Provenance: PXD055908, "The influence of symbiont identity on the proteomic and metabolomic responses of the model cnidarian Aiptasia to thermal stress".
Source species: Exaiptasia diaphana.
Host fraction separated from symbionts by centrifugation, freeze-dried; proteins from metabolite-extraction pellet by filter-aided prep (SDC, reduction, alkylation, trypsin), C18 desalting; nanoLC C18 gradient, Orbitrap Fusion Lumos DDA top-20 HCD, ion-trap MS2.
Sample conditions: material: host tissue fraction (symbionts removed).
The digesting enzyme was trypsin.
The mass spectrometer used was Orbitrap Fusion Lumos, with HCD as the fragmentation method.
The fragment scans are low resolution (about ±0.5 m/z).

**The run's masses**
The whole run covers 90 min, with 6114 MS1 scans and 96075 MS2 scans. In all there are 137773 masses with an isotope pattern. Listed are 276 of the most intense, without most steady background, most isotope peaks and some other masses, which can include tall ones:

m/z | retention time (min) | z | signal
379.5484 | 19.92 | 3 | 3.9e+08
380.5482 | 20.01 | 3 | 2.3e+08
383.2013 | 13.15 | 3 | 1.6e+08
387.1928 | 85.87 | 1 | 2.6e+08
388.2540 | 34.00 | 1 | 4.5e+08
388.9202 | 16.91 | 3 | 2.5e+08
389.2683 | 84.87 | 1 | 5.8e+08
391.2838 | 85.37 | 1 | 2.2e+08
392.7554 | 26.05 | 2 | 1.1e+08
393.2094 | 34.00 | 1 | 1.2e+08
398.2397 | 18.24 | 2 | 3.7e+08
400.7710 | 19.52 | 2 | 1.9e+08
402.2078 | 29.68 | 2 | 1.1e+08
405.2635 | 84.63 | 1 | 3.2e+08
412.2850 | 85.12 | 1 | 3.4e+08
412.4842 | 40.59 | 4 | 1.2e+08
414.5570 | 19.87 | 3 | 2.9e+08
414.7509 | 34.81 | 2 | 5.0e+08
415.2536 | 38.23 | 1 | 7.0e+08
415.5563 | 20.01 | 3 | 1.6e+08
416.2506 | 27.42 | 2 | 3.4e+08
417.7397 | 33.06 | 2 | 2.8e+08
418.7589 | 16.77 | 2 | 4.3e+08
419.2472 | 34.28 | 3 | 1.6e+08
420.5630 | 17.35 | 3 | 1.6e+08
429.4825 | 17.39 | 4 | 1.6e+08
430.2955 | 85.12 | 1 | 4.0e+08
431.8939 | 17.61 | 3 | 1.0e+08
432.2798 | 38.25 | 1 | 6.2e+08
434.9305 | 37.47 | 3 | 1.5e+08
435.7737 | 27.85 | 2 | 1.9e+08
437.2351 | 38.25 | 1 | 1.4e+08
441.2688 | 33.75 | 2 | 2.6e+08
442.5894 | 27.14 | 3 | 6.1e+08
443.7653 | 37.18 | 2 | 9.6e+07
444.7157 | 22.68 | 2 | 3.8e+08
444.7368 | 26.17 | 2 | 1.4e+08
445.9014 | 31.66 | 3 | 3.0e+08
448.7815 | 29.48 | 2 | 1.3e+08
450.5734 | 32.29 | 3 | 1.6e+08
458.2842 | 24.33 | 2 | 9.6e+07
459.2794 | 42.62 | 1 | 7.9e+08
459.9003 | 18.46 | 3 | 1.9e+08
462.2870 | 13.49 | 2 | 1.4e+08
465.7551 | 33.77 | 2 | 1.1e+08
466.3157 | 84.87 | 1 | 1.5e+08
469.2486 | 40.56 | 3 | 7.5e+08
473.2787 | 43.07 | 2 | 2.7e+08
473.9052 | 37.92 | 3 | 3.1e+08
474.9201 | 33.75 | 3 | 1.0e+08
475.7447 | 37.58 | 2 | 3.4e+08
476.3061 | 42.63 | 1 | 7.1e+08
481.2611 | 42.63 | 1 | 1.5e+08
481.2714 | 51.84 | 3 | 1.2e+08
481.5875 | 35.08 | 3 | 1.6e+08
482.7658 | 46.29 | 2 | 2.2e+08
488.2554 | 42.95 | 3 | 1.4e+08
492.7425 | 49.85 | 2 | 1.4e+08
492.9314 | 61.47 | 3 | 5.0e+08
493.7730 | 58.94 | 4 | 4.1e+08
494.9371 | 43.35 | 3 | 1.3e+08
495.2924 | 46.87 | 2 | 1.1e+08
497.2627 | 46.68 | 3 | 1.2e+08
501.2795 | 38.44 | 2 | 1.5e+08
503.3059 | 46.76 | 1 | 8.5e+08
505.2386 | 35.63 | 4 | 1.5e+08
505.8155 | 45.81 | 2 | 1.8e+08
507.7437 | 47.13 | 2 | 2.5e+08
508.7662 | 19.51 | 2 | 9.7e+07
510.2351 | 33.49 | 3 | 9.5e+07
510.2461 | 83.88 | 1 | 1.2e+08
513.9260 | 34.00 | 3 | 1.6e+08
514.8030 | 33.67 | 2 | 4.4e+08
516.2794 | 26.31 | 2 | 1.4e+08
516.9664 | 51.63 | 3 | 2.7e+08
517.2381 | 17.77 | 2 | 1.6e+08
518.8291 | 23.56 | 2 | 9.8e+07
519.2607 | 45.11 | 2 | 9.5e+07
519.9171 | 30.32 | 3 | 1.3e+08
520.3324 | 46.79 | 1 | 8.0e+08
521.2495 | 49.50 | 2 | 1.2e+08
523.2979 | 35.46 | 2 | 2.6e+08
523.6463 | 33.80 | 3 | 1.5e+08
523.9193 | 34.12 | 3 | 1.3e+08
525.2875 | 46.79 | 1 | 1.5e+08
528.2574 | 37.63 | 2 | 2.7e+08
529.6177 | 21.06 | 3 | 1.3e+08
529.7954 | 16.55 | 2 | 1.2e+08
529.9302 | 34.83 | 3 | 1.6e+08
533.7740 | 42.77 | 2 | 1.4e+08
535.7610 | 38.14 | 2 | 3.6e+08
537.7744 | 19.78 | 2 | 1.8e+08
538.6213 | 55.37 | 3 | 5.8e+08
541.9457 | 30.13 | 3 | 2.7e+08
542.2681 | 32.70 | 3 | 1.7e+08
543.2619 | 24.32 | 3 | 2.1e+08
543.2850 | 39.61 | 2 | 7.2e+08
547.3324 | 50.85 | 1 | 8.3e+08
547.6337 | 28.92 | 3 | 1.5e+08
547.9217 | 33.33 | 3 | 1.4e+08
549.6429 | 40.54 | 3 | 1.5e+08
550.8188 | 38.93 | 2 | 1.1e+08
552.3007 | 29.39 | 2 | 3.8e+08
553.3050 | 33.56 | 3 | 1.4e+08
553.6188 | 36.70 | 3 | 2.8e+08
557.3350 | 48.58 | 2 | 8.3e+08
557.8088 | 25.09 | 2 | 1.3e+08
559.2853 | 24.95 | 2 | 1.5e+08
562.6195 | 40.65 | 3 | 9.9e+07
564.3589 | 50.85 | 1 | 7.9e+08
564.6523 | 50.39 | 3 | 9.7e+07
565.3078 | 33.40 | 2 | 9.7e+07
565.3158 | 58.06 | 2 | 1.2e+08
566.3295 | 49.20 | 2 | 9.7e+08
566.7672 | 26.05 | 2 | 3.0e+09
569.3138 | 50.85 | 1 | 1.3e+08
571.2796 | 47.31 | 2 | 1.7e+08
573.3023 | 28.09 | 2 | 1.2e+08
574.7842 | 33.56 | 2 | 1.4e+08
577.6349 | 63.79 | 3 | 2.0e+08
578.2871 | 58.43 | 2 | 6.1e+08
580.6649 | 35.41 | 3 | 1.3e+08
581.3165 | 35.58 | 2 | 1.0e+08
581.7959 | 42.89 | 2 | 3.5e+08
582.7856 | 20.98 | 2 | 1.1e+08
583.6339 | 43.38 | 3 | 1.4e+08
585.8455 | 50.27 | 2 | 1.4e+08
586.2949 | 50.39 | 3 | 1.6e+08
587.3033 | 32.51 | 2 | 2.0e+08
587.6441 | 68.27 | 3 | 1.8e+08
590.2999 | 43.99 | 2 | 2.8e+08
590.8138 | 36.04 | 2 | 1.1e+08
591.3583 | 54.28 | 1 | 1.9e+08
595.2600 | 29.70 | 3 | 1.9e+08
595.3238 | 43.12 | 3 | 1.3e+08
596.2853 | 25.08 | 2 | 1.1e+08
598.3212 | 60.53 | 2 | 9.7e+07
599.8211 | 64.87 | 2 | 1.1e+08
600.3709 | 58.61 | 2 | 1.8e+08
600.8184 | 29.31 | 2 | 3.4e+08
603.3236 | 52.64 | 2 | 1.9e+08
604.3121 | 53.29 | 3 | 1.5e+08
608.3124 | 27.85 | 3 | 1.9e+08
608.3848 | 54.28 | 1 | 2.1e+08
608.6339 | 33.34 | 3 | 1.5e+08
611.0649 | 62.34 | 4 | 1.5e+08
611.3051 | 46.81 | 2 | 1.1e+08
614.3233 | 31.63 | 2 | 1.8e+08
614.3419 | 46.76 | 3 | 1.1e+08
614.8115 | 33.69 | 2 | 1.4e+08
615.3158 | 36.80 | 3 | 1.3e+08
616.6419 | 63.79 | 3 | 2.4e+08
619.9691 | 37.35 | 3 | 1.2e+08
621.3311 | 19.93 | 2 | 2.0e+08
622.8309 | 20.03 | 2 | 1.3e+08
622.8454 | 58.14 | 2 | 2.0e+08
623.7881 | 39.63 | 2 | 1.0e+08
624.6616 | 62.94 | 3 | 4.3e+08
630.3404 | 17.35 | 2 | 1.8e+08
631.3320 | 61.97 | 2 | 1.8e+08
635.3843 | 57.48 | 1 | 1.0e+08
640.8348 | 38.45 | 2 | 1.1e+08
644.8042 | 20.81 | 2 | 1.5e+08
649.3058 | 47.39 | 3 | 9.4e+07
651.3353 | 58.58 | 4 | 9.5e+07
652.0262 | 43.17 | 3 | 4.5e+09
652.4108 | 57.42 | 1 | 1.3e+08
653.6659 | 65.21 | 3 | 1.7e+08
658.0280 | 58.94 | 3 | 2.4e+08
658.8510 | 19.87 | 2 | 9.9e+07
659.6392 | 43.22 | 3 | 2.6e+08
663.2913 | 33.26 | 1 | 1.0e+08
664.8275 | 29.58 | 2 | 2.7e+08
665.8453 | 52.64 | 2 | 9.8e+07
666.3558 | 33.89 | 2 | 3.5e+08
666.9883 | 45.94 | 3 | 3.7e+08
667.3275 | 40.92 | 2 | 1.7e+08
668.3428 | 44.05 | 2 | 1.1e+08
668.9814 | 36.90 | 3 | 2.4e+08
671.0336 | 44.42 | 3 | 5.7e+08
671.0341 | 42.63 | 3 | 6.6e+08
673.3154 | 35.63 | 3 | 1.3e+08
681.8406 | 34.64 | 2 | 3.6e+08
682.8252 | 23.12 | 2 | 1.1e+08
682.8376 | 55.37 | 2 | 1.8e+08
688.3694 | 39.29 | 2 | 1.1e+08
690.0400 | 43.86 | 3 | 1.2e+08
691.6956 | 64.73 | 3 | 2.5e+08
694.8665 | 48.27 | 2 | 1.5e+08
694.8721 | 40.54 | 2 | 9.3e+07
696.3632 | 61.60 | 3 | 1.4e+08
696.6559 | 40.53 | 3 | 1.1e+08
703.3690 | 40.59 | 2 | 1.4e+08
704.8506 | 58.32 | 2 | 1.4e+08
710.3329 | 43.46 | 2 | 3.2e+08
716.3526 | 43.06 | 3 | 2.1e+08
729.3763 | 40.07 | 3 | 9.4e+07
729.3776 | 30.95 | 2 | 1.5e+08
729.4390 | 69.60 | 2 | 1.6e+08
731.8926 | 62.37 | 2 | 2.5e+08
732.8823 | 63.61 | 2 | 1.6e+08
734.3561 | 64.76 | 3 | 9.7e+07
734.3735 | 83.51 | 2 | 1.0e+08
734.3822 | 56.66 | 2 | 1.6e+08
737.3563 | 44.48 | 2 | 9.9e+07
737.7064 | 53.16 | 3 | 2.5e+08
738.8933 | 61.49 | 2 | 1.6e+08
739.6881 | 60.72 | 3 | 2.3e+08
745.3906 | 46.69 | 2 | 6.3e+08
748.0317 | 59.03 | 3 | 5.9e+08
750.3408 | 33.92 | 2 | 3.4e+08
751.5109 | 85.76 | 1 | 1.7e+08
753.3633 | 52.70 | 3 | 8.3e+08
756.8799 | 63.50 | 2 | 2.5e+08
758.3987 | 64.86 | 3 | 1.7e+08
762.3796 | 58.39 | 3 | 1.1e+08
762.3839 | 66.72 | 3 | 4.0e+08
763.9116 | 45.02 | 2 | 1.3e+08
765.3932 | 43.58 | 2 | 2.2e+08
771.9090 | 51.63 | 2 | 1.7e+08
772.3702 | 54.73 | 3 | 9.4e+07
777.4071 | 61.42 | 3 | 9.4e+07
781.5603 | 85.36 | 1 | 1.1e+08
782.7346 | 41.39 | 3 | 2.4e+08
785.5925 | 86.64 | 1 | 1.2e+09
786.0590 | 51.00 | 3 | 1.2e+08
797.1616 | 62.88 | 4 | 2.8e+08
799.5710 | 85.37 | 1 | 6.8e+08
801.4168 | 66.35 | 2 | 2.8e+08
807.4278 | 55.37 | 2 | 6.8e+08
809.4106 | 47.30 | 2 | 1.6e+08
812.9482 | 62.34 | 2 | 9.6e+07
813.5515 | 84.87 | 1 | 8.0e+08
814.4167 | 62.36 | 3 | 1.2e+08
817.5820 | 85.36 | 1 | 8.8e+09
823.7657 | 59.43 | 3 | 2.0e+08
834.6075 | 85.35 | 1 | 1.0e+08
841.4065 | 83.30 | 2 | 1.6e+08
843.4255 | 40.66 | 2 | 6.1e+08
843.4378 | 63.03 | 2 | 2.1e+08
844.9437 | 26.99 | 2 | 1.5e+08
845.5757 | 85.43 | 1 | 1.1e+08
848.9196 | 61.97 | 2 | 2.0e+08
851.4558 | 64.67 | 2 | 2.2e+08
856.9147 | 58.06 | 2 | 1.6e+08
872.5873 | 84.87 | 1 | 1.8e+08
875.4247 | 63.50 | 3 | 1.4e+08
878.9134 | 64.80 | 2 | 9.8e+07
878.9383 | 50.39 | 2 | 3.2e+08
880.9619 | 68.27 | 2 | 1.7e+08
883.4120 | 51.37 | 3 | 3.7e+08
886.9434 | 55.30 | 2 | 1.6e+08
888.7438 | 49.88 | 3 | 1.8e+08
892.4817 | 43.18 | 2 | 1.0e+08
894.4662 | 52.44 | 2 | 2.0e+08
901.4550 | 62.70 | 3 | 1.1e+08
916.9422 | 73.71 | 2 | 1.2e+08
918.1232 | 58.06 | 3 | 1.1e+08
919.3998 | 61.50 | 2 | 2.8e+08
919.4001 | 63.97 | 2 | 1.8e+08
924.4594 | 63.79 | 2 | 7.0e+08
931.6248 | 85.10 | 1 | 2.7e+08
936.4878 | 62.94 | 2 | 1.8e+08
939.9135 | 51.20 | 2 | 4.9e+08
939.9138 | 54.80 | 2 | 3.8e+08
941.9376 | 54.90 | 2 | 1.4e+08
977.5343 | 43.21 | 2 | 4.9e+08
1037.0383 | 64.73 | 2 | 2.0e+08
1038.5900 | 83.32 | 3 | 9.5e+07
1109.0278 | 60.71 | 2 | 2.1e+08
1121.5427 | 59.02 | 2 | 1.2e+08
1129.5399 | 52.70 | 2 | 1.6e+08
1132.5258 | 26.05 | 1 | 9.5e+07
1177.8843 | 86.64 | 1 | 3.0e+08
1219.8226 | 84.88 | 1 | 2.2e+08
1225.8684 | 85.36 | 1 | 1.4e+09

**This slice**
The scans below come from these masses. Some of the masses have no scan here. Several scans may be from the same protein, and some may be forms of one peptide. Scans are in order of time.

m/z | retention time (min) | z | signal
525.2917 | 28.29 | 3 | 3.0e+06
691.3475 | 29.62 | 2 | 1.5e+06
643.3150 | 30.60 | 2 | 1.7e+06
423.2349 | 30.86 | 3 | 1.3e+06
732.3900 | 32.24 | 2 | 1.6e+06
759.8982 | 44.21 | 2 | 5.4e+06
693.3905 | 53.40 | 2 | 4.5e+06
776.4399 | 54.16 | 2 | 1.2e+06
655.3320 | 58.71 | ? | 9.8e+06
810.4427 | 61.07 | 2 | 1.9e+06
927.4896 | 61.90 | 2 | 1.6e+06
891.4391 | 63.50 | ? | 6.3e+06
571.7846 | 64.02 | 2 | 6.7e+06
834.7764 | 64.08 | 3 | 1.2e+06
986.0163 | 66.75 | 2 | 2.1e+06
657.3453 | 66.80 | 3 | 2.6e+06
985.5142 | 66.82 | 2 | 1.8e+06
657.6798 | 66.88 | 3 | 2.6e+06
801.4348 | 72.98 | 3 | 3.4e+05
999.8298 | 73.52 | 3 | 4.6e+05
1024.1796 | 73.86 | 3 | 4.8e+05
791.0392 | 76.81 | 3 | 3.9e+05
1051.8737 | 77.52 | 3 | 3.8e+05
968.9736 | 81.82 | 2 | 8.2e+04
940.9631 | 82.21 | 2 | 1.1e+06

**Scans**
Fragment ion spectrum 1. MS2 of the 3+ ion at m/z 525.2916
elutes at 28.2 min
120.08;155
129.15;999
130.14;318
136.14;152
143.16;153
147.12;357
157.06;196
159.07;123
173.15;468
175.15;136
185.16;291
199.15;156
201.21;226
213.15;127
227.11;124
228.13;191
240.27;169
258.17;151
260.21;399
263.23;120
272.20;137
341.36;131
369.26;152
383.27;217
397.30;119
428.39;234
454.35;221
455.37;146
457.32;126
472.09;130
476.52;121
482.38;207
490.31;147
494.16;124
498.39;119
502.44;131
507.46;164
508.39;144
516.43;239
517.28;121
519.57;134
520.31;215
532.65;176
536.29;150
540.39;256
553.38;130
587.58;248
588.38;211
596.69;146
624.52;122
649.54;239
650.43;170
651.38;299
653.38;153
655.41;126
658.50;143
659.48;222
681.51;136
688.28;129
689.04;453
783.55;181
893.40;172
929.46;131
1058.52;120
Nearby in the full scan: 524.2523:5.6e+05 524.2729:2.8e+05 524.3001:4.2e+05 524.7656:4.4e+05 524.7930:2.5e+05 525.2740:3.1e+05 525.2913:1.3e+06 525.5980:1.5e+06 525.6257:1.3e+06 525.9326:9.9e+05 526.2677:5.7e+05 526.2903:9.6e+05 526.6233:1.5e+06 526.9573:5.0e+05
Peptide: VKLLVQNQDEM[+15.9949]LK
Reliability: 0.65
Other contenders: VKLLVQNQDEM[+15.9949]IK, probability 0.25
From: ADP/ATP translocase (A0A913XSM4)
Ion assignments, assuming the first:
129.15 y_1-18
147.12 y_1
228.13 b_2
260.21 y_2
341.36 b_6^2 or b_3
454.35 b_4
536.29 y_4
553.38 b_5
651.38 y_5
681.51 b_6
893.40 y_7

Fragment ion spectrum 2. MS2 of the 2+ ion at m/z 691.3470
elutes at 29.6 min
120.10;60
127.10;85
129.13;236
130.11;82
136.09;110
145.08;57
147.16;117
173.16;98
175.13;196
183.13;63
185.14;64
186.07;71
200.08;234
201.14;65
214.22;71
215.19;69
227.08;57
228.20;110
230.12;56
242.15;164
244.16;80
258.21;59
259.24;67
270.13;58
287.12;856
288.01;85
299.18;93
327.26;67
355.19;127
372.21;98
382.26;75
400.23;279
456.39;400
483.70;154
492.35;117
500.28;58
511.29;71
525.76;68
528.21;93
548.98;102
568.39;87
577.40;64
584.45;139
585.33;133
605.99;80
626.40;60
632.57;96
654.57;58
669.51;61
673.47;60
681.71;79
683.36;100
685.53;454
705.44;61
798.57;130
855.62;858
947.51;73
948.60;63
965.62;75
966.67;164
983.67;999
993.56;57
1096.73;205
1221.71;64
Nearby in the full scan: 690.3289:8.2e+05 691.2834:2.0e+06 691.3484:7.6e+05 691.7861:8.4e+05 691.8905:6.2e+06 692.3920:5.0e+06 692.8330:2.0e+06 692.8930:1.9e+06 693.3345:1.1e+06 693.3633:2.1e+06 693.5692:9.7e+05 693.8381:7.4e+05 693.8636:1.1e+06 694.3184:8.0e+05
Peptide: VTSM[+15.9949]EIQSTIEK
Reliability: 0.90
Other contenders: none in contention
From: Dynein heavy chain, cytoplasmic (A0A913YV47)
Ion assignments:
129.13 y_1-18
147.16 y_1
173.16 a_2
183.13 b_2-18
258.21 y_2-18
259.24 y_2-17
270.13 b_3-18
372.21 y_3-17
577.40 y_5
705.44 y_6
947.51 y_8
993.56 b_9

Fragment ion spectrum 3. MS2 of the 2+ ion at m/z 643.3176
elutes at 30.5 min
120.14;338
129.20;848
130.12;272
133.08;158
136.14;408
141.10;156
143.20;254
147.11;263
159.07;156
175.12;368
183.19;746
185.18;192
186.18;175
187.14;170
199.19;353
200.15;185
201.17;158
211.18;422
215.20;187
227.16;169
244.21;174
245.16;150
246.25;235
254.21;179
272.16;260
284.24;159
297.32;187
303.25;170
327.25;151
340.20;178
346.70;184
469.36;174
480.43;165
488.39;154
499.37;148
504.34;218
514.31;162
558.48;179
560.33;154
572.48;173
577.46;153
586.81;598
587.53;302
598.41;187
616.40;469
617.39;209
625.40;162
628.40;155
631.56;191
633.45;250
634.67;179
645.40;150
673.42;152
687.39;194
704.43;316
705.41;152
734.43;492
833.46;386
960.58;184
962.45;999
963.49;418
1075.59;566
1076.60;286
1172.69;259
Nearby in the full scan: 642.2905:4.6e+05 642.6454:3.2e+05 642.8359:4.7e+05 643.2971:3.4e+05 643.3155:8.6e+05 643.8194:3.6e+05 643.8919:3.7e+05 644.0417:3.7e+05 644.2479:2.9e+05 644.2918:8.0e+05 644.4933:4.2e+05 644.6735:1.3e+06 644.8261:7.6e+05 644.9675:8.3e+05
Peptide: IPIEEAEEEAR
Reliability: 0.99
Other contenders: none in contention
From: Dynein heavy chain, cytoplasmic (A0A913YV47)
Ion assignments:
175.12 y_1
183.19 a_2
211.18 b_2
246.25 y_2
504.34 y_4
586.81 y_10^2
625.40 a_6
633.45 y_5
687.39 y_6-17
704.43 y_6
705.41 y_6+i
833.46 y_7
962.45 y_8
963.49 y_8+i
1075.59 y_9
1076.60 y_9+i
1172.69 y_10

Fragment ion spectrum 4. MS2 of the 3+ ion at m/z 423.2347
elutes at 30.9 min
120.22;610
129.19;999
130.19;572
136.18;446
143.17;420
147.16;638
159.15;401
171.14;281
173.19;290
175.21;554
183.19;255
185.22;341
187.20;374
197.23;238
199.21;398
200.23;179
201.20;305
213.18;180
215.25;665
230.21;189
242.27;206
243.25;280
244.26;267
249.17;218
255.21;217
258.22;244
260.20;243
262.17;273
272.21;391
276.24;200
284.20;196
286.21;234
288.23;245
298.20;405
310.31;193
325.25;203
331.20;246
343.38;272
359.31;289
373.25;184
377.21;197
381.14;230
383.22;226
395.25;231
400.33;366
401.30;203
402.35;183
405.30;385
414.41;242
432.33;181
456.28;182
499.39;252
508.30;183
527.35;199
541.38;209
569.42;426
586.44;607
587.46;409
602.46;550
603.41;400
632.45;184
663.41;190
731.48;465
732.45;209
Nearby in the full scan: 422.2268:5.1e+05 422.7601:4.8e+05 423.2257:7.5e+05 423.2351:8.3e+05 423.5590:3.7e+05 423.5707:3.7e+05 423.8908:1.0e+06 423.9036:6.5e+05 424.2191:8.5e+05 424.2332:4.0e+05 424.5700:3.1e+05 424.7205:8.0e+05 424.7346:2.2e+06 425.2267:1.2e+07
Peptide: ERPWLSVQPR
Reliability: 0.98
Other contenders: none in contention
From: Dynein heavy chain, cytoplasmic (A0A913YV47)
Ion assignments:
159.15 immonium W
175.21 y_1
255.21 y_2-17
258.22 a_2
272.21 y_2
286.21 b_2
400.33 y_3
499.39 y_4
541.38 a_4
569.42 b_4
586.44 y_5

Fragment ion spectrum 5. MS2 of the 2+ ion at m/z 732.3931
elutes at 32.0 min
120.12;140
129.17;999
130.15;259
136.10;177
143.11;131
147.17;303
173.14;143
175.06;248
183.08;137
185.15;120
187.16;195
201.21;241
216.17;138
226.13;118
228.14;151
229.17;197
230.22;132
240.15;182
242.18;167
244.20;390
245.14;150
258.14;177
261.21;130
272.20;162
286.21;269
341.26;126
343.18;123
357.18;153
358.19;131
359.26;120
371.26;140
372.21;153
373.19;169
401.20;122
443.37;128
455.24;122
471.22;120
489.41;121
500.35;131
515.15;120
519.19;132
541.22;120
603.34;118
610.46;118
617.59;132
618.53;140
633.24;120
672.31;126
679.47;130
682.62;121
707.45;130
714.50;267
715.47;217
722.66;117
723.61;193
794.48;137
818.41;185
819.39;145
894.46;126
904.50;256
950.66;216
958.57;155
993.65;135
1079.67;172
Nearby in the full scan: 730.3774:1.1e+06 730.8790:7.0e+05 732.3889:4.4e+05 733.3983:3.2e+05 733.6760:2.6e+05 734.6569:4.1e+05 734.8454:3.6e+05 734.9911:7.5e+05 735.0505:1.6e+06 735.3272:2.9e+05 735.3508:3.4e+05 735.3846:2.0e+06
Peptide: VEGVEGVSHVLNPK
Reliability: 0.99
Other contenders: none in contention
From: Dynein heavy chain, cytoplasmic (A0A913YV47)
Ion assignments:
129.17 y_1-18
147.17 y_1
201.21 a_2
229.17 b_2
244.20 y_2
258.14 a_3
286.21 b_3
341.26 y_3-17
357.18 a_4
471.22 y_4
618.53 y_12^2
707.45 y_6
723.61 precursor-18^2
794.48 y_7
894.46 b_9
950.66 y_9
993.65 b_10
1079.67 y_10

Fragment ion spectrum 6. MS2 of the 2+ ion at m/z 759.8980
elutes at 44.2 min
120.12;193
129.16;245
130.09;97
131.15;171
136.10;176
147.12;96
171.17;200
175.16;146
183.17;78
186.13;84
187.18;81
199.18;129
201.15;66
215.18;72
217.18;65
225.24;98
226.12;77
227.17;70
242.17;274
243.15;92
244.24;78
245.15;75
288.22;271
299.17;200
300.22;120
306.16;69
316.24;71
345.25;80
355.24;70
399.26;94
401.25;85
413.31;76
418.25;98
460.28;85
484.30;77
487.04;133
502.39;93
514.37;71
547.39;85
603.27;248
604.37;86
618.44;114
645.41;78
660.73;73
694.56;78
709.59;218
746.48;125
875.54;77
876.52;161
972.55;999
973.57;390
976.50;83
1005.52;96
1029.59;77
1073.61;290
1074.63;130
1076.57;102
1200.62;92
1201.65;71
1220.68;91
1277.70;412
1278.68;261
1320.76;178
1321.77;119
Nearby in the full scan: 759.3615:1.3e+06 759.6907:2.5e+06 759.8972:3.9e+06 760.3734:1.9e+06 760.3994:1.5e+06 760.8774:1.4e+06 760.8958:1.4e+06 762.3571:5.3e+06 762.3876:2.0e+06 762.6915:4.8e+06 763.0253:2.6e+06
Peptide: LQGFTPEQASALTR
Reliability: 0.99
Other contenders: none in contention
From: Dynein heavy chain, cytoplasmic (A0A913YV47)
Ion assignments:
120.12 immonium F
175.16 y_1
225.24 b_2-17
242.17 b_2
299.17 b_3
418.25 a_4
460.28 y_4
487.04 y_9^2
547.39 y_5 or b_5
618.44 y_6
694.56 y_13-18^2
746.48 y_7
875.54 y_8
972.55 y_9
973.57 y_9+i
1073.61 y_10
1074.63 y_10+i
1220.68 y_11
1277.70 y_12
1278.68 y_12+i

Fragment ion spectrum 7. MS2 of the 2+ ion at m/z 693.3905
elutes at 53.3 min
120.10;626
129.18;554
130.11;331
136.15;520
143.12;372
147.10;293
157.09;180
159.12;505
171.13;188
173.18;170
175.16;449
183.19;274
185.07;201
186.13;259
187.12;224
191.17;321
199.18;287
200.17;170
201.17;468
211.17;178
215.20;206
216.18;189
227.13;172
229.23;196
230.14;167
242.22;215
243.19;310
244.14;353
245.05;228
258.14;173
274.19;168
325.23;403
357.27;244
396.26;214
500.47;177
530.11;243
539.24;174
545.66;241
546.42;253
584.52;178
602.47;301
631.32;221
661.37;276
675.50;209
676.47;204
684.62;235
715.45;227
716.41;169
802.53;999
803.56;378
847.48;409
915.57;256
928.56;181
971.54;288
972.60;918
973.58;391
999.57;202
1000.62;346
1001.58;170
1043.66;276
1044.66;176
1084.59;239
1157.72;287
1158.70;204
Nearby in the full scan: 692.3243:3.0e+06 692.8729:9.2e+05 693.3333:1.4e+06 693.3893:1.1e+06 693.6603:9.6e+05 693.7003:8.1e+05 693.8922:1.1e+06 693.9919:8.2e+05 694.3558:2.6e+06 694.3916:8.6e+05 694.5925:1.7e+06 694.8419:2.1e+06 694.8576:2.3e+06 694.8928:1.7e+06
Peptide: EVNAGISLLNTVR
Reliability: 0.99
Other contenders: none in contention
From: Dynein heavy chain, cytoplasmic (A0A913YV47)
Ion assignments:
157.09 y_1-18
175.16 y_1
201.17 a_2
211.17 b_2-18
229.23 b_2
274.19 y_2
325.23 b_3-18
357.27 y_3-18
396.26 b_4-18
602.47 y_5
684.62 precursor-18^2
715.45 y_6
802.53 y_7
803.56 y_7+i
915.57 y_8
972.60 y_9
973.58 y_9+i
1043.66 y_10
1044.66 y_10+i
1157.72 y_11
1158.70 y_11+i

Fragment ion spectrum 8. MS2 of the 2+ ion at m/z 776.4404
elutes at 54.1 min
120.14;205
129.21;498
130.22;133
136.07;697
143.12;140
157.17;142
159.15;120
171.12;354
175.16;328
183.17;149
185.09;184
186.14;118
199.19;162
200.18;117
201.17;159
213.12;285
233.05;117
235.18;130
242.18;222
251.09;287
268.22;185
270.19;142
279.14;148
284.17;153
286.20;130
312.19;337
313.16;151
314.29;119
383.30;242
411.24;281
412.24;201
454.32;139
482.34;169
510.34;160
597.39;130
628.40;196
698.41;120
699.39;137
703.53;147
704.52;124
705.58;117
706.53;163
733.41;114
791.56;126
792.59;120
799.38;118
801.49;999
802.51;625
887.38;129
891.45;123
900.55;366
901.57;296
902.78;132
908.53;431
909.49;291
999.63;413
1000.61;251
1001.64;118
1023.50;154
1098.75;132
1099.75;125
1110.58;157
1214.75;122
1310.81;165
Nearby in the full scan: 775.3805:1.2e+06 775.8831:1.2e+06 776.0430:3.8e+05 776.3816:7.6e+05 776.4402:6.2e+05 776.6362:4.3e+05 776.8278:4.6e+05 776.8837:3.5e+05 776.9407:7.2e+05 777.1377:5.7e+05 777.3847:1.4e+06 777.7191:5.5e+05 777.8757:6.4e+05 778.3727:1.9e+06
Peptide: VAAPDVVVPTIDTVR
Reliability: 0.99
Other contenders: none in contention
From: Dynein heavy chain, cytoplasmic (A0A913YV47)
Ion assignments:
143.12 a_2
157.17 y_1-18
171.12 b_2
175.16 y_1
242.18 b_3
454.32 b_5
733.41 b_8-18
801.49 y_7
802.51 y_7+i
900.55 y_8
999.63 y_9
1000.61 y_9+i
1098.75 y_10
1310.81 y_12

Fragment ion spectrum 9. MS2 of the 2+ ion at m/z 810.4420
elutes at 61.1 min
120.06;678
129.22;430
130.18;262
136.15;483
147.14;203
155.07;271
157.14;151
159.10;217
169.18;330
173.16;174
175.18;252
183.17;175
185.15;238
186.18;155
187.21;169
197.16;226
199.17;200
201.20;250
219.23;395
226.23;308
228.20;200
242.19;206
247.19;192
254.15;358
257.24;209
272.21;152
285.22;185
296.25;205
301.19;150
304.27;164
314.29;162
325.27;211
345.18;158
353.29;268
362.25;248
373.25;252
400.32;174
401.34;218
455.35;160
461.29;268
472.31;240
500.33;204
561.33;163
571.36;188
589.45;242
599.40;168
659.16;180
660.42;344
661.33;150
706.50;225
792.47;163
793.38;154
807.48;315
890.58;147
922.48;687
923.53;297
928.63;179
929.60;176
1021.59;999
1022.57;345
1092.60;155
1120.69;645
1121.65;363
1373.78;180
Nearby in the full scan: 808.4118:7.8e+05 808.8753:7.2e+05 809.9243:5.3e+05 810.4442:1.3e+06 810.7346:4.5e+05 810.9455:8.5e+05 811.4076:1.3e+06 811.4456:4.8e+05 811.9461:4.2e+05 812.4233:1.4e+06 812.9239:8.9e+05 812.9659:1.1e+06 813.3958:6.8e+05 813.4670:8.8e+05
Peptide: VFGPVVVDFAQVQSK
Reliability: 0.99
Other contenders: none in contention
From: Dynein heavy chain, cytoplasmic (A0A913YV47)
Ion assignments:
120.06 immonium F
129.22 y_1-18
147.14 y_1
219.23 a_2
247.19 b_2
304.27 b_3
345.18 y_3-17
362.25 y_3
373.25 a_4
401.34 b_4
461.29 y_4
472.31 a_5
500.33 b_5
571.36 a_6 or y_5-18
589.45 y_5
599.40 b_6
659.16 y_12^2
660.42 y_6
661.33 y_6+i
807.48 y_7
922.48 y_8
923.53 y_8+i
1021.59 y_9
1022.57 y_9+i
1120.69 y_10
1121.65 y_10+i
1373.78 y_13

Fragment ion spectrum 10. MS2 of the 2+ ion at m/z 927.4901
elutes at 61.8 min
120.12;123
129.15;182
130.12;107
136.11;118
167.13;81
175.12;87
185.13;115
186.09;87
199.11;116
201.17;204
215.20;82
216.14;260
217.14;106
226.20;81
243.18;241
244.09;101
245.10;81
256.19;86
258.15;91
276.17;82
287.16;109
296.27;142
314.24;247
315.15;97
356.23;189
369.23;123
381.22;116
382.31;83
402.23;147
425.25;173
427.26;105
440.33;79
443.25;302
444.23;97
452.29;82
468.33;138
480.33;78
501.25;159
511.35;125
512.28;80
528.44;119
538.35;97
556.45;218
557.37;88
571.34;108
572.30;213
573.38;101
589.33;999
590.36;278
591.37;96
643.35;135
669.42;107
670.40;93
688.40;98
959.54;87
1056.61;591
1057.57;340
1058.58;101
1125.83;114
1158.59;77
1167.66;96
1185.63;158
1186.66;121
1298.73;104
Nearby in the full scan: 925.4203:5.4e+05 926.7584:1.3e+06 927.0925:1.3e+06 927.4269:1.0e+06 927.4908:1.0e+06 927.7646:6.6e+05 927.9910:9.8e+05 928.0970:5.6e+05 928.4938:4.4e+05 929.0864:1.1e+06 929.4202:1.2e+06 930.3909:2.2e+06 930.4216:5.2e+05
Peptide: EALELIEPGTLVPSEEK
Reliability: 0.99
Other contenders: none in contention
From: Dynein heavy chain, cytoplasmic (A0A913YV47)
Ion assignments:
129.15 y_1-18
201.17 b_2
258.15 y_2-18
276.17 y_2
296.27 b_3-18
314.24 b_3
425.25 b_4-18
443.25 b_4
444.23 b_4+i
480.33 y_9^2
528.44 a_5
538.35 b_5-18
556.45 b_5
557.37 b_5+i
571.34 y_5-18
572.30 y_5-17
573.38 y_5-17+i
589.33 y_5
590.36 y_5+i
669.42 b_6
688.40 y_6
959.54 y_9
1056.61 y_10
1057.57 y_10+i
1167.66 y_11-18
1185.63 y_11
1186.66 y_11+i
1298.73 y_12

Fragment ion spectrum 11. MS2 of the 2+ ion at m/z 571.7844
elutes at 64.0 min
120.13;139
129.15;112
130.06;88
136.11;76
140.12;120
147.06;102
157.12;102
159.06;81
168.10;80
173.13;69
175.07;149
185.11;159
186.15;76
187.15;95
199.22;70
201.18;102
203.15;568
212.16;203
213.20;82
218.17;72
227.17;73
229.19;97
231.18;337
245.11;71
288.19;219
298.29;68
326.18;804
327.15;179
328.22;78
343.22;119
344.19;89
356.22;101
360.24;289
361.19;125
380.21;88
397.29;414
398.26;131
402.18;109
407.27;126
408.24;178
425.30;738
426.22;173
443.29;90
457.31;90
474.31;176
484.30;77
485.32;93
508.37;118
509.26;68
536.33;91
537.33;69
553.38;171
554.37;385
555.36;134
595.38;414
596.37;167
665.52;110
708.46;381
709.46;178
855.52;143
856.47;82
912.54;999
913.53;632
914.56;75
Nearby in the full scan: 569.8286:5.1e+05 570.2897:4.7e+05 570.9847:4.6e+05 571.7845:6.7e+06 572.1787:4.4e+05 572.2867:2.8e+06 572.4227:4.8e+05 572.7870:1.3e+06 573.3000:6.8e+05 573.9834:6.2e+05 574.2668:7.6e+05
Peptide: TEGFLSFWR
Reliability: 0.99
Other contenders: none in contention
From: ADP/ATP translocase (A0A913XSM4)
Ion assignments:
120.13 immonium F
157.12 y_1-18
159.06 immonium W
175.07 y_1
203.15 a_2
231.18 b_2
288.19 b_3
298.29 y_4^2
343.22 y_2-18
407.27 a_4
508.37 y_3
595.38 y_4
596.37 y_4+i
708.46 y_5
709.46 y_5+i
855.52 y_6
856.47 y_6+i
912.54 y_7
913.53 y_7+i

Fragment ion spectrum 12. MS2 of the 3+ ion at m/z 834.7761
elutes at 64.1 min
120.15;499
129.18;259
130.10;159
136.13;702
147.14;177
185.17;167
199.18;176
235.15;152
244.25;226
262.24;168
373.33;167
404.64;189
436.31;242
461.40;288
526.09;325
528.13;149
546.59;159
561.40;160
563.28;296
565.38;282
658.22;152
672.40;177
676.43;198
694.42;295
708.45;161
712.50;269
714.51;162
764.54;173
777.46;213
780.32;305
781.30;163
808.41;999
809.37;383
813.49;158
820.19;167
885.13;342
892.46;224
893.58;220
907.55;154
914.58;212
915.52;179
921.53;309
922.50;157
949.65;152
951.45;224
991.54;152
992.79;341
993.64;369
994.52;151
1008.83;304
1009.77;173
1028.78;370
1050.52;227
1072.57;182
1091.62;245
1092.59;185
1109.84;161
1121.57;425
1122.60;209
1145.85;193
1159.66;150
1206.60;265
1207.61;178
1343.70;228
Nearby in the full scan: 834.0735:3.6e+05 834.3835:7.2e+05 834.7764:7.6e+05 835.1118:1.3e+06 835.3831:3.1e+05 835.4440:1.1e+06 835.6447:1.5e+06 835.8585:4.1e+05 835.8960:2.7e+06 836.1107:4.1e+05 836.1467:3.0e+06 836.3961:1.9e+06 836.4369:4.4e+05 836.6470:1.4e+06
Peptide: no confident match

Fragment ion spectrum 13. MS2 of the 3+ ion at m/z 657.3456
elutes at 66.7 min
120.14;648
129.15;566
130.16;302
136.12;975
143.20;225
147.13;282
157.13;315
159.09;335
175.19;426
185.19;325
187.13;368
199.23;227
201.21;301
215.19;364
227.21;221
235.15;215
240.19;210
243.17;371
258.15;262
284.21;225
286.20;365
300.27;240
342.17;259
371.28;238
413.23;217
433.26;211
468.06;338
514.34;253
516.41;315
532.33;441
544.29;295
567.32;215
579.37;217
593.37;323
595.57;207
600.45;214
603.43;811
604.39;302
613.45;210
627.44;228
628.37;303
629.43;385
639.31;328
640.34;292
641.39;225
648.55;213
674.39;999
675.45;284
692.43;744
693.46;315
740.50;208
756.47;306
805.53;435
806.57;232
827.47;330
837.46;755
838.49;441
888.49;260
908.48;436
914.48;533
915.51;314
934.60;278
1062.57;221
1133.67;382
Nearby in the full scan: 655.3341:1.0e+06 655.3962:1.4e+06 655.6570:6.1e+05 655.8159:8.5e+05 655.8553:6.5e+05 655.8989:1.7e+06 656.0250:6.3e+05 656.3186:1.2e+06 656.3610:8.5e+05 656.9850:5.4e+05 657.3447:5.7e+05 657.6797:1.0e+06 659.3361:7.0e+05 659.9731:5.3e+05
Peptide: LPEGPVVLEQAYAAVEER
Reliability: 0.98
Other contenders: none in contention
From: Dynein heavy chain, cytoplasmic (A0A913YV47)
Ion assignments:
136.12 immonium Y
157.13 y_1-18
175.19 y_1
199.23 b_4^2
433.26 y_3
468.06 b_9^2
514.34 y_4-18
532.33 y_4
567.32 b_11^2
593.37 b_6
603.43 y_5
604.39 y_5+i
674.39 y_6
675.45 y_6+i
692.43 b_7
693.46 b_7+i
805.53 b_8
806.57 b_8+i
837.46 y_7
838.49 y_7+i
908.48 y_8
934.60 b_9
1062.57 b_10
1133.67 b_11

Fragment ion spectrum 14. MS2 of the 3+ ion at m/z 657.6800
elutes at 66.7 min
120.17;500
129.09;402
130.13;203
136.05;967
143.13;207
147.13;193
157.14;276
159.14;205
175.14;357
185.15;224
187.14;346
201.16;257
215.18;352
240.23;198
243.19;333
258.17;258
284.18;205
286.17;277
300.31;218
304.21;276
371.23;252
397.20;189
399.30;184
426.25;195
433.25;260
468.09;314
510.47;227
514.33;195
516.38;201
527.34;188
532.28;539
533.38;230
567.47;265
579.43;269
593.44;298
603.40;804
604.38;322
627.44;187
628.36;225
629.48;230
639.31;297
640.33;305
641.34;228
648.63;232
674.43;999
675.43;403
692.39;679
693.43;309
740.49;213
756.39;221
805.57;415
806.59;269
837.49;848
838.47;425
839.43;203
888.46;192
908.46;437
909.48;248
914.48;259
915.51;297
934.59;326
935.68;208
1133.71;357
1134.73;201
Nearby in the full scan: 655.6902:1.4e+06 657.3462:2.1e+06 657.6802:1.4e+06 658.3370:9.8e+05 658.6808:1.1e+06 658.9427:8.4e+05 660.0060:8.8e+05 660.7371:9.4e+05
Peptide: LPEGPVVLEQAYAAVEER isolated at M+1
Reliability: 0.99
Other contenders: none in contention
From: Dynein heavy chain, cytoplasmic (A0A913YV47)
Ion assignments:
136.05 immonium Y
157.14 y_1-18
175.14 y_1
304.21 y_2
397.20 b_4
433.25 y_3
468.09 b_9^2
514.33 y_4-18
532.28 y_4
533.38 y_4+i
567.47 b_11^2
593.44 b_6
603.40 y_5
604.38 y_5+i
674.43 y_6
675.43 y_6+i
692.39 b_7
693.43 b_7+i
805.57 b_8
806.59 b_8+i
837.49 y_7
838.47 y_7+i
908.46 y_8
909.48 y_8+i
934.59 b_9
935.68 b_9+i
1133.71 b_11
1134.73 b_11+i

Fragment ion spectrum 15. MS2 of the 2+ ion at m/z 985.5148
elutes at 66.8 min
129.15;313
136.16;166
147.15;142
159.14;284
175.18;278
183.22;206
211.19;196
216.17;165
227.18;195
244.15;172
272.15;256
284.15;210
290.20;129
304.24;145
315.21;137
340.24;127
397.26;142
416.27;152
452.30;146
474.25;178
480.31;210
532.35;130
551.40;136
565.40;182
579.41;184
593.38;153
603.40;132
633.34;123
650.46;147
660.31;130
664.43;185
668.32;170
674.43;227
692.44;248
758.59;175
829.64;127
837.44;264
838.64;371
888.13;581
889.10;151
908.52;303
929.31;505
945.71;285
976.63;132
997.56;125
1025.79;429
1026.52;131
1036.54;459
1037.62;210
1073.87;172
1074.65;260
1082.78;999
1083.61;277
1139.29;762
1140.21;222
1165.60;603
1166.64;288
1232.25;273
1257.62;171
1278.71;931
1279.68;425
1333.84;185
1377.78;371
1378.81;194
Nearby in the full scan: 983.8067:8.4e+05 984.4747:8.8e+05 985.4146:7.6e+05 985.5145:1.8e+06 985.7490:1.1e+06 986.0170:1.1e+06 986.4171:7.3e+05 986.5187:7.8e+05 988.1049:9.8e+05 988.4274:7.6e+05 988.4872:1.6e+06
The same neutral mass as scan 13, at another charge and at about the same time. Shared peaks include scan 13's b_6, b_7, y_1, y_4, y_5, y_7 and y_8.
Peptide: LPEGPVVLEQAYAAVEER
Reliability: 0.99
Other contenders: none in contention
From: Dynein heavy chain, cytoplasmic (A0A913YV47)
Ion assignments:
136.16 immonium Y
175.18 y_1
183.22 a_2
211.19 b_2
304.24 y_2
340.24 b_3
397.26 b_4
416.27 y_3-17
532.35 y_4
565.40 a_6
593.38 b_6
603.40 y_5
664.43 a_7
674.43 y_6 or b_7-18
692.44 b_7
837.44 y_7
908.52 y_8
929.31 y_17^2
976.63 precursor-18^2
1036.54 y_9
1037.62 y_9+i
1165.60 y_10
1166.64 y_10+i
1278.71 y_11
1279.68 y_11+i
1377.78 y_12
1378.81 y_12+i

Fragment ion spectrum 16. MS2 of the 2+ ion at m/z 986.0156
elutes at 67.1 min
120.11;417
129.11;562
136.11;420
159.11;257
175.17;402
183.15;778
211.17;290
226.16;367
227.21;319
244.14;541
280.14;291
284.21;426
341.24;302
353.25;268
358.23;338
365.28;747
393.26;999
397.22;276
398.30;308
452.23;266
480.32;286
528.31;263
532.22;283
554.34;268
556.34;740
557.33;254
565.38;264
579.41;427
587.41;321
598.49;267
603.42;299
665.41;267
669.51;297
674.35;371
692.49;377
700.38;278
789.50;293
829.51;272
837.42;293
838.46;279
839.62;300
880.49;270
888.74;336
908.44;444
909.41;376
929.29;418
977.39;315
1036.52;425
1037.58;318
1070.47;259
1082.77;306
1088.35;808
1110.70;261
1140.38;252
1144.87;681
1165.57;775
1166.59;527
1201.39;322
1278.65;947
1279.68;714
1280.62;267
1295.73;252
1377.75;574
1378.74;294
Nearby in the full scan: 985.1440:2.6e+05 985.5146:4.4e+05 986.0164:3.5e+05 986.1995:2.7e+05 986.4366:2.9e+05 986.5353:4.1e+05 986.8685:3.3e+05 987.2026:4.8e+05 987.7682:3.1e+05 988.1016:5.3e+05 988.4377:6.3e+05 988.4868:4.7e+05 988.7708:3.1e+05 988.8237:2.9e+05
Peptide: LPEGPVVLEQAYAAVEER isolated at M+1
Reliability: 0.99
Other contenders: none in contention
From: Dynein heavy chain, cytoplasmic (A0A913YV47)
Ion assignments:
136.11 immonium Y
175.17 y_1
183.15 a_2
211.17 b_2
397.22 b_4
532.22 y_4
565.38 a_6
603.42 y_5
674.35 y_6
692.49 b_7
837.42 y_7
880.49 y_16^2
908.44 y_8
929.29 y_17^2
1036.52 y_9
1037.58 y_9+i
1165.57 y_10
1166.59 y_10+i
1278.65 y_11
1279.68 y_11+i
1377.75 y_12
1378.74 y_12+i

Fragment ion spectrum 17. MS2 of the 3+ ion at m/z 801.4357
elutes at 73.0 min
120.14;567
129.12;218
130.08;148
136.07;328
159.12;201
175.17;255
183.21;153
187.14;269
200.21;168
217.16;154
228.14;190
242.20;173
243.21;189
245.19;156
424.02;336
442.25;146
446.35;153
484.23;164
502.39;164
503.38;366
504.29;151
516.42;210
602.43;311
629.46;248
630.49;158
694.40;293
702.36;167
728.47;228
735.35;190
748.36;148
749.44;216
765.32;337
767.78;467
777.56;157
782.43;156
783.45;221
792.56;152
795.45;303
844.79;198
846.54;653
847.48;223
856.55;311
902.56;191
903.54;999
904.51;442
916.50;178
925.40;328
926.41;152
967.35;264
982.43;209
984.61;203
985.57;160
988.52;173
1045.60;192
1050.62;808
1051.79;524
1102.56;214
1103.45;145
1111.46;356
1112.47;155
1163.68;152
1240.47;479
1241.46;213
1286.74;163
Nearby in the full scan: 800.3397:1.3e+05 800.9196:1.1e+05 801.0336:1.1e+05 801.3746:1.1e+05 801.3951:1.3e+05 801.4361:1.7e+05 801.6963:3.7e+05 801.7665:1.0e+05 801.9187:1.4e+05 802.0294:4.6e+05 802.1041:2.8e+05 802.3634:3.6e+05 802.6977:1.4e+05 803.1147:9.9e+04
Peptide: QIFLLTDGEVSNTQQVIELVR
Reliability: 0.90
Other contenders: none in contention
From: von Willebrand factor A domain-containing protein 5A (A0A913XKD6)
Ion assignments:
120.14 immonium F
175.17 y_1
242.20 b_2
484.23 b_4-18
502.39 b_4
516.42 y_4
602.43 b_11^2
629.46 y_5
728.47 y_6
777.56 y_14-18^2
795.45 precursor-18^3
856.55 y_7
984.61 y_8
985.57 y_8+i
1286.74 y_11

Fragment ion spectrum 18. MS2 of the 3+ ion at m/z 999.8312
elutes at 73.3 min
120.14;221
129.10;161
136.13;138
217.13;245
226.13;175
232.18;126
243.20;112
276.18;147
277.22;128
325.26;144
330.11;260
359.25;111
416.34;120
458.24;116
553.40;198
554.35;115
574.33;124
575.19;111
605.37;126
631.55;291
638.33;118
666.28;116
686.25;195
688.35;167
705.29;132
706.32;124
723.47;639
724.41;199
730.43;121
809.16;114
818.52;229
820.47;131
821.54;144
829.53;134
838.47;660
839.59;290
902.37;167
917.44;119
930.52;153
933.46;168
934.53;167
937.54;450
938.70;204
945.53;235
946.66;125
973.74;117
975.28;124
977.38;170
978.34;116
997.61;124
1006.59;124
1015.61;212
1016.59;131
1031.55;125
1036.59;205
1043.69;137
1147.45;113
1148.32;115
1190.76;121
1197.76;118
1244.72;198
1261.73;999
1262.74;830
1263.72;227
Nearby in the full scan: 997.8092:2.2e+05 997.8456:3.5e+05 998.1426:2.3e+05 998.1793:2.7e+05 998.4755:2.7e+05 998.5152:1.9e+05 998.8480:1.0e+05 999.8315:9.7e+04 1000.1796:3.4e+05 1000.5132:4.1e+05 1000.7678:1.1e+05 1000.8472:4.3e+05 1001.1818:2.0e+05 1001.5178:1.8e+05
Peptide: GDM[+15.9949]EQQTIEGASTSDAVAFITVVQSLKR
Reliability: 0.90
Other contenders: none in contention
From: Dynein heavy chain, cytoplasmic (A0A913YV47)
Ion assignments:
120.14 immonium F
416.34 y_3
631.55 y_5
705.29 b_6
730.43 y_6
829.53 y_7
930.52 y_8
1043.69 y_9
1147.45 y_22^2
1190.76 y_10
1261.73 y_11
1262.74 y_11+i

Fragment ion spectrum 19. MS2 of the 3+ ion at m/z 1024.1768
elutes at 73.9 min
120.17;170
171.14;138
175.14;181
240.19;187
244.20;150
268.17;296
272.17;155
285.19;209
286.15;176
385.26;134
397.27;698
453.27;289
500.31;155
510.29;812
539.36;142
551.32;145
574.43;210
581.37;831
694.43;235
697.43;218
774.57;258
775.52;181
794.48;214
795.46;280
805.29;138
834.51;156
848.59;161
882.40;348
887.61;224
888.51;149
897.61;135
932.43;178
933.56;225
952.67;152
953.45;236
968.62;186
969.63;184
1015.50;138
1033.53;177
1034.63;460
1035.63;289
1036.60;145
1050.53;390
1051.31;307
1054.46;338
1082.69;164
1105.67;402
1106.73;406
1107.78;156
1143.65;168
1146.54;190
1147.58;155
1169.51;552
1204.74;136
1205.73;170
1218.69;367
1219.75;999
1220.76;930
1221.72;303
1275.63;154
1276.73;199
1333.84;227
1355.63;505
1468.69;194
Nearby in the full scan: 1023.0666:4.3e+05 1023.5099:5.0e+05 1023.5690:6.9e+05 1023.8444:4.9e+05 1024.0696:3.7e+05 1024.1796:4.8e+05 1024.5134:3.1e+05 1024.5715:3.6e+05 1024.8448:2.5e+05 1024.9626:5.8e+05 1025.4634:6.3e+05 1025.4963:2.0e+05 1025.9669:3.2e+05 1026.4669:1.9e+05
Peptide: ARGDM[+15.9949]EQQTIEGASTSDAVAFITVVQSLK isolated at M+2
Reliability: 0.80
Other contenders: none in contention
From: Dynein heavy chain, cytoplasmic (A0A913YV47), if the peptide is right
Ion assignments:
120.17 immonium F
268.17 b_3-17
285.19 b_3
574.43 y_5
774.57 y_7
887.61 y_8
888.51 y_8+i
897.61 y_18^2 or b_17^2
932.43 b_8
1015.50 b_9-18
1033.53 b_9
1034.63 y_9
1035.63 y_9+i
1082.69 b_21-18^2
1105.67 y_10
1146.54 b_10
1147.58 b_10+i
1204.74 y_11
1275.63 b_11 or y_12

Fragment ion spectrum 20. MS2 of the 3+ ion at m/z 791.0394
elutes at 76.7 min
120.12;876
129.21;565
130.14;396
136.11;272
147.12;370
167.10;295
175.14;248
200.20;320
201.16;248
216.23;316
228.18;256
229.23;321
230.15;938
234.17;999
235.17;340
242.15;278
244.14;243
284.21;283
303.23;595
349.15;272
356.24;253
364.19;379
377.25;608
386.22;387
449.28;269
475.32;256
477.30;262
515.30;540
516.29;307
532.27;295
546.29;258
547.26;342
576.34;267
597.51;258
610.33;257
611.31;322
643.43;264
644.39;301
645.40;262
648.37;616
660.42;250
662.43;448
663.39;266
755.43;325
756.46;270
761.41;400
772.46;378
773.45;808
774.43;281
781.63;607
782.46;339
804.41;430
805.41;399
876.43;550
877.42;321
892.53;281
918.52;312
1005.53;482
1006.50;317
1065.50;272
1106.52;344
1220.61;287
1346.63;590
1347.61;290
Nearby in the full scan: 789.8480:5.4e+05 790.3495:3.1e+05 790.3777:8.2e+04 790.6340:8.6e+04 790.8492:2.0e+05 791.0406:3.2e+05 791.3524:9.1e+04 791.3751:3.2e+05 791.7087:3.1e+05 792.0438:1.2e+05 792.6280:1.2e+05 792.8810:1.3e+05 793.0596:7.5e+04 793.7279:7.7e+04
Peptide: DNFISTIVNFNTEDITEDQR
Reliability: 0.99
Other contenders: none in contention
From: Dynein heavy chain, cytoplasmic (A0A913YV47)
Ion assignments:
120.12 immonium F
175.14 y_1
230.15 b_2
303.23 y_2
349.15 a_3
377.25 b_3
547.26 y_4
576.34 b_10^2
648.37 y_5
660.42 b_6-18
761.41 y_6
773.45 b_7-18
876.43 y_7
877.42 y_7+i
1005.53 y_8
1006.50 y_8+i
1106.52 y_9
1220.61 y_10

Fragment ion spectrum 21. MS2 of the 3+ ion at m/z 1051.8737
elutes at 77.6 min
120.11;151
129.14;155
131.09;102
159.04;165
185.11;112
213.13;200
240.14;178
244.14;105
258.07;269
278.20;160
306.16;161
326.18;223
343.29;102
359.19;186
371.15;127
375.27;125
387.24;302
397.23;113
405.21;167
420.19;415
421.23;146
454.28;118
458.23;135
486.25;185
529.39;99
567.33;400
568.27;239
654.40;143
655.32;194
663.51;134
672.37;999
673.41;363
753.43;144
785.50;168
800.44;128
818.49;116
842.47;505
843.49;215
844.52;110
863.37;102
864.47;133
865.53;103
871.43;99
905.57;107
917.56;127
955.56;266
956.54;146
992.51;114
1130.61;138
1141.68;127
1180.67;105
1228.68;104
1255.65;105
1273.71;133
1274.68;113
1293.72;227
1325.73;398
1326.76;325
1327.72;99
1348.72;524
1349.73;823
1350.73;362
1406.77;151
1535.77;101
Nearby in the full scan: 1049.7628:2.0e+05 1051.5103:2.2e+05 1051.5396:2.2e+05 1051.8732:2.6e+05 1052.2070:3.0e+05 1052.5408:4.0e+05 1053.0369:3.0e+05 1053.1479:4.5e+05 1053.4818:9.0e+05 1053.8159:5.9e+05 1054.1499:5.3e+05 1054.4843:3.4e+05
Peptide: EQFVQWVDKLPDIQTPSWLGLPNNAEK isolated at M+1
Reliability: 0.90
Other contenders: none in contention
From: Dynein heavy chain, cytoplasmic (A0A913YV47)
Ion assignments:
120.11 immonium F
129.14 y_1-18
159.04 immonium W
240.14 b_2-18
258.07 b_2
387.24 b_3-18
405.21 b_3
486.25 b_4-18
654.40 y_6-18
655.32 y_6-17
663.51 y_12^2
672.37 y_6
673.41 y_6+i
785.50 y_7
818.49 b_6
842.47 y_8
843.49 y_8+i
905.57 b_15-18^2
917.56 b_7
955.56 y_9
956.54 y_9+i
1141.68 y_10
1228.68 y_11
1255.65 b_10-18
1273.71 b_10
1274.68 b_10+i
1325.73 y_12
1326.76 y_12+i

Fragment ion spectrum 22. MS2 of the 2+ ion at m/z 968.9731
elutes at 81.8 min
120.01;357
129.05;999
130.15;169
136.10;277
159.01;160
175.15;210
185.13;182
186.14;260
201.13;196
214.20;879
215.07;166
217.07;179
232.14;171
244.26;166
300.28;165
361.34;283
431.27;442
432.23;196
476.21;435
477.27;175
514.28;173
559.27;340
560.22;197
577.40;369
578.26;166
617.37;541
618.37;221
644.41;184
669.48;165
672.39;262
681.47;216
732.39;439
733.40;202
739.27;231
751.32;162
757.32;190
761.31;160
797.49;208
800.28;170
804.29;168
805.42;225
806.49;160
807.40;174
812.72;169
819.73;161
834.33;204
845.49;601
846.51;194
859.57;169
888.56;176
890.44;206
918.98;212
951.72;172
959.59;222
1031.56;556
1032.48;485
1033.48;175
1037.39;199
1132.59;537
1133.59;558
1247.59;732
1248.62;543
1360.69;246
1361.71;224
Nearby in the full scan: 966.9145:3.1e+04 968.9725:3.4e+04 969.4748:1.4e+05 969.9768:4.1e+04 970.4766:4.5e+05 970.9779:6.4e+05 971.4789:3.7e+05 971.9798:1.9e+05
Peptide: [+57.0215]-VGFDTLDTWLDSVAQGR
Reliability: 0.65
Other contenders: none in contention
From: Dynein heavy chain, cytoplasmic (A0A913YV47), if the peptide is right
Ion assignments:
120.01 immonium F
129.05 a_1
159.01 immonium W
175.15 y_1
186.14 a_2
214.20 b_2
232.14 y_2
361.34 b_3
431.27 y_4
476.21 b_4
477.27 b_4+i
559.27 b_5-18
577.40 b_5
578.26 b_5+i
617.37 y_6
618.37 y_6+i
672.39 b_6-18
732.39 y_7
733.40 y_7+i
805.42 b_7
845.49 y_8
846.51 y_8+i
1031.56 y_9
1132.59 y_10
1247.59 y_11
1248.62 y_11+i
1360.69 y_12
1361.71 y_12+i

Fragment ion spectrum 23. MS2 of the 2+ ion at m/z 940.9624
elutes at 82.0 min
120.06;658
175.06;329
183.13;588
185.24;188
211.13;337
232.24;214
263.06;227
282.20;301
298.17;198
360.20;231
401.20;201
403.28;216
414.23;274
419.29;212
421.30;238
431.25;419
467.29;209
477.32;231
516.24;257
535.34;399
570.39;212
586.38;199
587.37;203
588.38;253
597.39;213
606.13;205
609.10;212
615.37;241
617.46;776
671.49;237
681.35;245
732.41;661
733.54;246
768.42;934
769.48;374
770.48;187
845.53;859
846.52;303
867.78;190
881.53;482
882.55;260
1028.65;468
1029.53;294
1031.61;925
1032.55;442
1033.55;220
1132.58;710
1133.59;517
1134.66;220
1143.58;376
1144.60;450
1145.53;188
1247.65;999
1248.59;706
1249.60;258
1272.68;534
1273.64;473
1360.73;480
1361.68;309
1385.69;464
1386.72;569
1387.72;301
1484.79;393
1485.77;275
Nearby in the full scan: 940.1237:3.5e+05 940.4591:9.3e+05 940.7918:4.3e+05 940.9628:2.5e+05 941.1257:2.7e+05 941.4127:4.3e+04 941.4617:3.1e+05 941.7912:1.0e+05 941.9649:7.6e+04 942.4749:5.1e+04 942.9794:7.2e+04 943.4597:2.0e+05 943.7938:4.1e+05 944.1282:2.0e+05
Peptide: VGFDTLDTWLDSVAQGR isolated at M+1
Reliability: 0.99
Other contenders: none in contention
From: Dynein heavy chain, cytoplasmic (A0A913YV47)
Ion assignments:
120.06 immonium F
175.06 y_1
232.24 y_2
360.20 y_3
401.20 b_4-18
414.23 y_4-17 or y_8-18^2
419.29 b_4
431.25 y_4
516.24 y_9^2
615.37 b_6-18
617.46 y_6
681.35 y_12^2
732.41 y_7
733.54 y_7+i
845.53 y_8
846.52 y_8+i
1031.61 y_9
1032.55 y_9+i
1132.58 y_10
1133.59 y_10+i
1247.65 y_11
1248.59 y_11+i
1360.73 y_12
1361.68 y_12+i

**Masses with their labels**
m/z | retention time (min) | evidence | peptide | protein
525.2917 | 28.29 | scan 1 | VKLLVQNQDEM[+15.9949]LK (I or L uncertain) | ADP/ATP translocase (A0A913XSM4)
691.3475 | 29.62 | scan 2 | VTSM[+15.9949]EIQSTIEK | Dynein heavy chain, cytoplasmic (A0A913YV47)
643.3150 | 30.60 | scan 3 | IPIEEAEEEAR | Dynein heavy chain, cytoplasmic (A0A913YV47)
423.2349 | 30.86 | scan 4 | ERPWLSVQPR | Dynein heavy chain, cytoplasmic (A0A913YV47)
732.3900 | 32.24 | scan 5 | VEGVEGVSHVLNPK | Dynein heavy chain, cytoplasmic (A0A913YV47)
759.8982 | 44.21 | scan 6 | LQGFTPEQASALTR | Dynein heavy chain, cytoplasmic (A0A913YV47)
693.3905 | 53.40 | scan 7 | EVNAGISLLNTVR | Dynein heavy chain, cytoplasmic (A0A913YV47)
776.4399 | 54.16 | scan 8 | VAAPDVVVPTIDTVR | Dynein heavy chain, cytoplasmic (A0A913YV47)
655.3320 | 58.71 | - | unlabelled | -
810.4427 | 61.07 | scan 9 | VFGPVVVDFAQVQSK | Dynein heavy chain, cytoplasmic (A0A913YV47)
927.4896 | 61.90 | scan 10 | EALELIEPGTLVPSEEK | Dynein heavy chain, cytoplasmic (A0A913YV47)
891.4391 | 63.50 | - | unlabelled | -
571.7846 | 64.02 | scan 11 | TEGFLSFWR | ADP/ATP translocase (A0A913XSM4)
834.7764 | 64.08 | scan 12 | unlabelled | -
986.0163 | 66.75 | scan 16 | LPEGPVVLEQAYAAVEER isolated at M+1 | Dynein heavy chain, cytoplasmic (A0A913YV47)
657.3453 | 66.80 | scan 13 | LPEGPVVLEQAYAAVEER | Dynein heavy chain, cytoplasmic (A0A913YV47)
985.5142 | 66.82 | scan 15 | LPEGPVVLEQAYAAVEER | Dynein heavy chain, cytoplasmic (A0A913YV47)
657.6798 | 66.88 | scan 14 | LPEGPVVLEQAYAAVEER isolated at M+1 | Dynein heavy chain, cytoplasmic (A0A913YV47)
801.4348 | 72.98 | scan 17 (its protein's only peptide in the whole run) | QIFLLTDGEVSNTQQVIELVR | von Willebrand factor A domain-containing protein 5A (A0A913XKD6) (rests on one peptide)
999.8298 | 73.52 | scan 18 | GDM[+15.9949]EQQTIEGASTSDAVAFITVVQSLKR | Dynein heavy chain, cytoplasmic (A0A913YV47)
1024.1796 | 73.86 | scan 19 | ARGDM[+15.9949]EQQTIEGASTSDAVAFITVVQSLK isolated at M+2 (uncertain) | Dynein heavy chain, cytoplasmic (A0A913YV47), if the peptide is right
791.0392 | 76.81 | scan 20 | DNFISTIVNFNTEDITEDQR | Dynein heavy chain, cytoplasmic (A0A913YV47)
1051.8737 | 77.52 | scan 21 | EQFVQWVDKLPDIQTPSWLGLPNNAEK isolated at M+1 | Dynein heavy chain, cytoplasmic (A0A913YV47)
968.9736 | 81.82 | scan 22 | [+57.0215]-VGFDTLDTWLDSVAQGR (uncertain) | Dynein heavy chain, cytoplasmic (A0A913YV47), if the peptide is right
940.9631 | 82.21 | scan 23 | VGFDTLDTWLDSVAQGR isolated at M+1 | Dynein heavy chain, cytoplasmic (A0A913YV47)

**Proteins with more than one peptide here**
- Scans 1 and 11: 2 peptides of ADP/ATP translocase (A0A913XSM4). These scans cover residues 35-47 and 68-76 of its 305 residues.
- Scans 2, 3, 4, 5, 6, 7, 8, 9, 10, 13, 14, 15, 16, 18, 20, 21 and 23: 14 peptides of Dynein heavy chain, cytoplasmic (A0A913YV47). These scans cover residues 1031-1048, 1106-1120, 1156-1183, 1307-1323, 1353-1362, 2244-2257, 2385-2395, 2558-2572, 3251-3262, 3341-3360, 3919-3932, 4210-4226, 4300-4326 and 4430-4442 of its 4667 residues. Scans 19 and 22 may belong here too.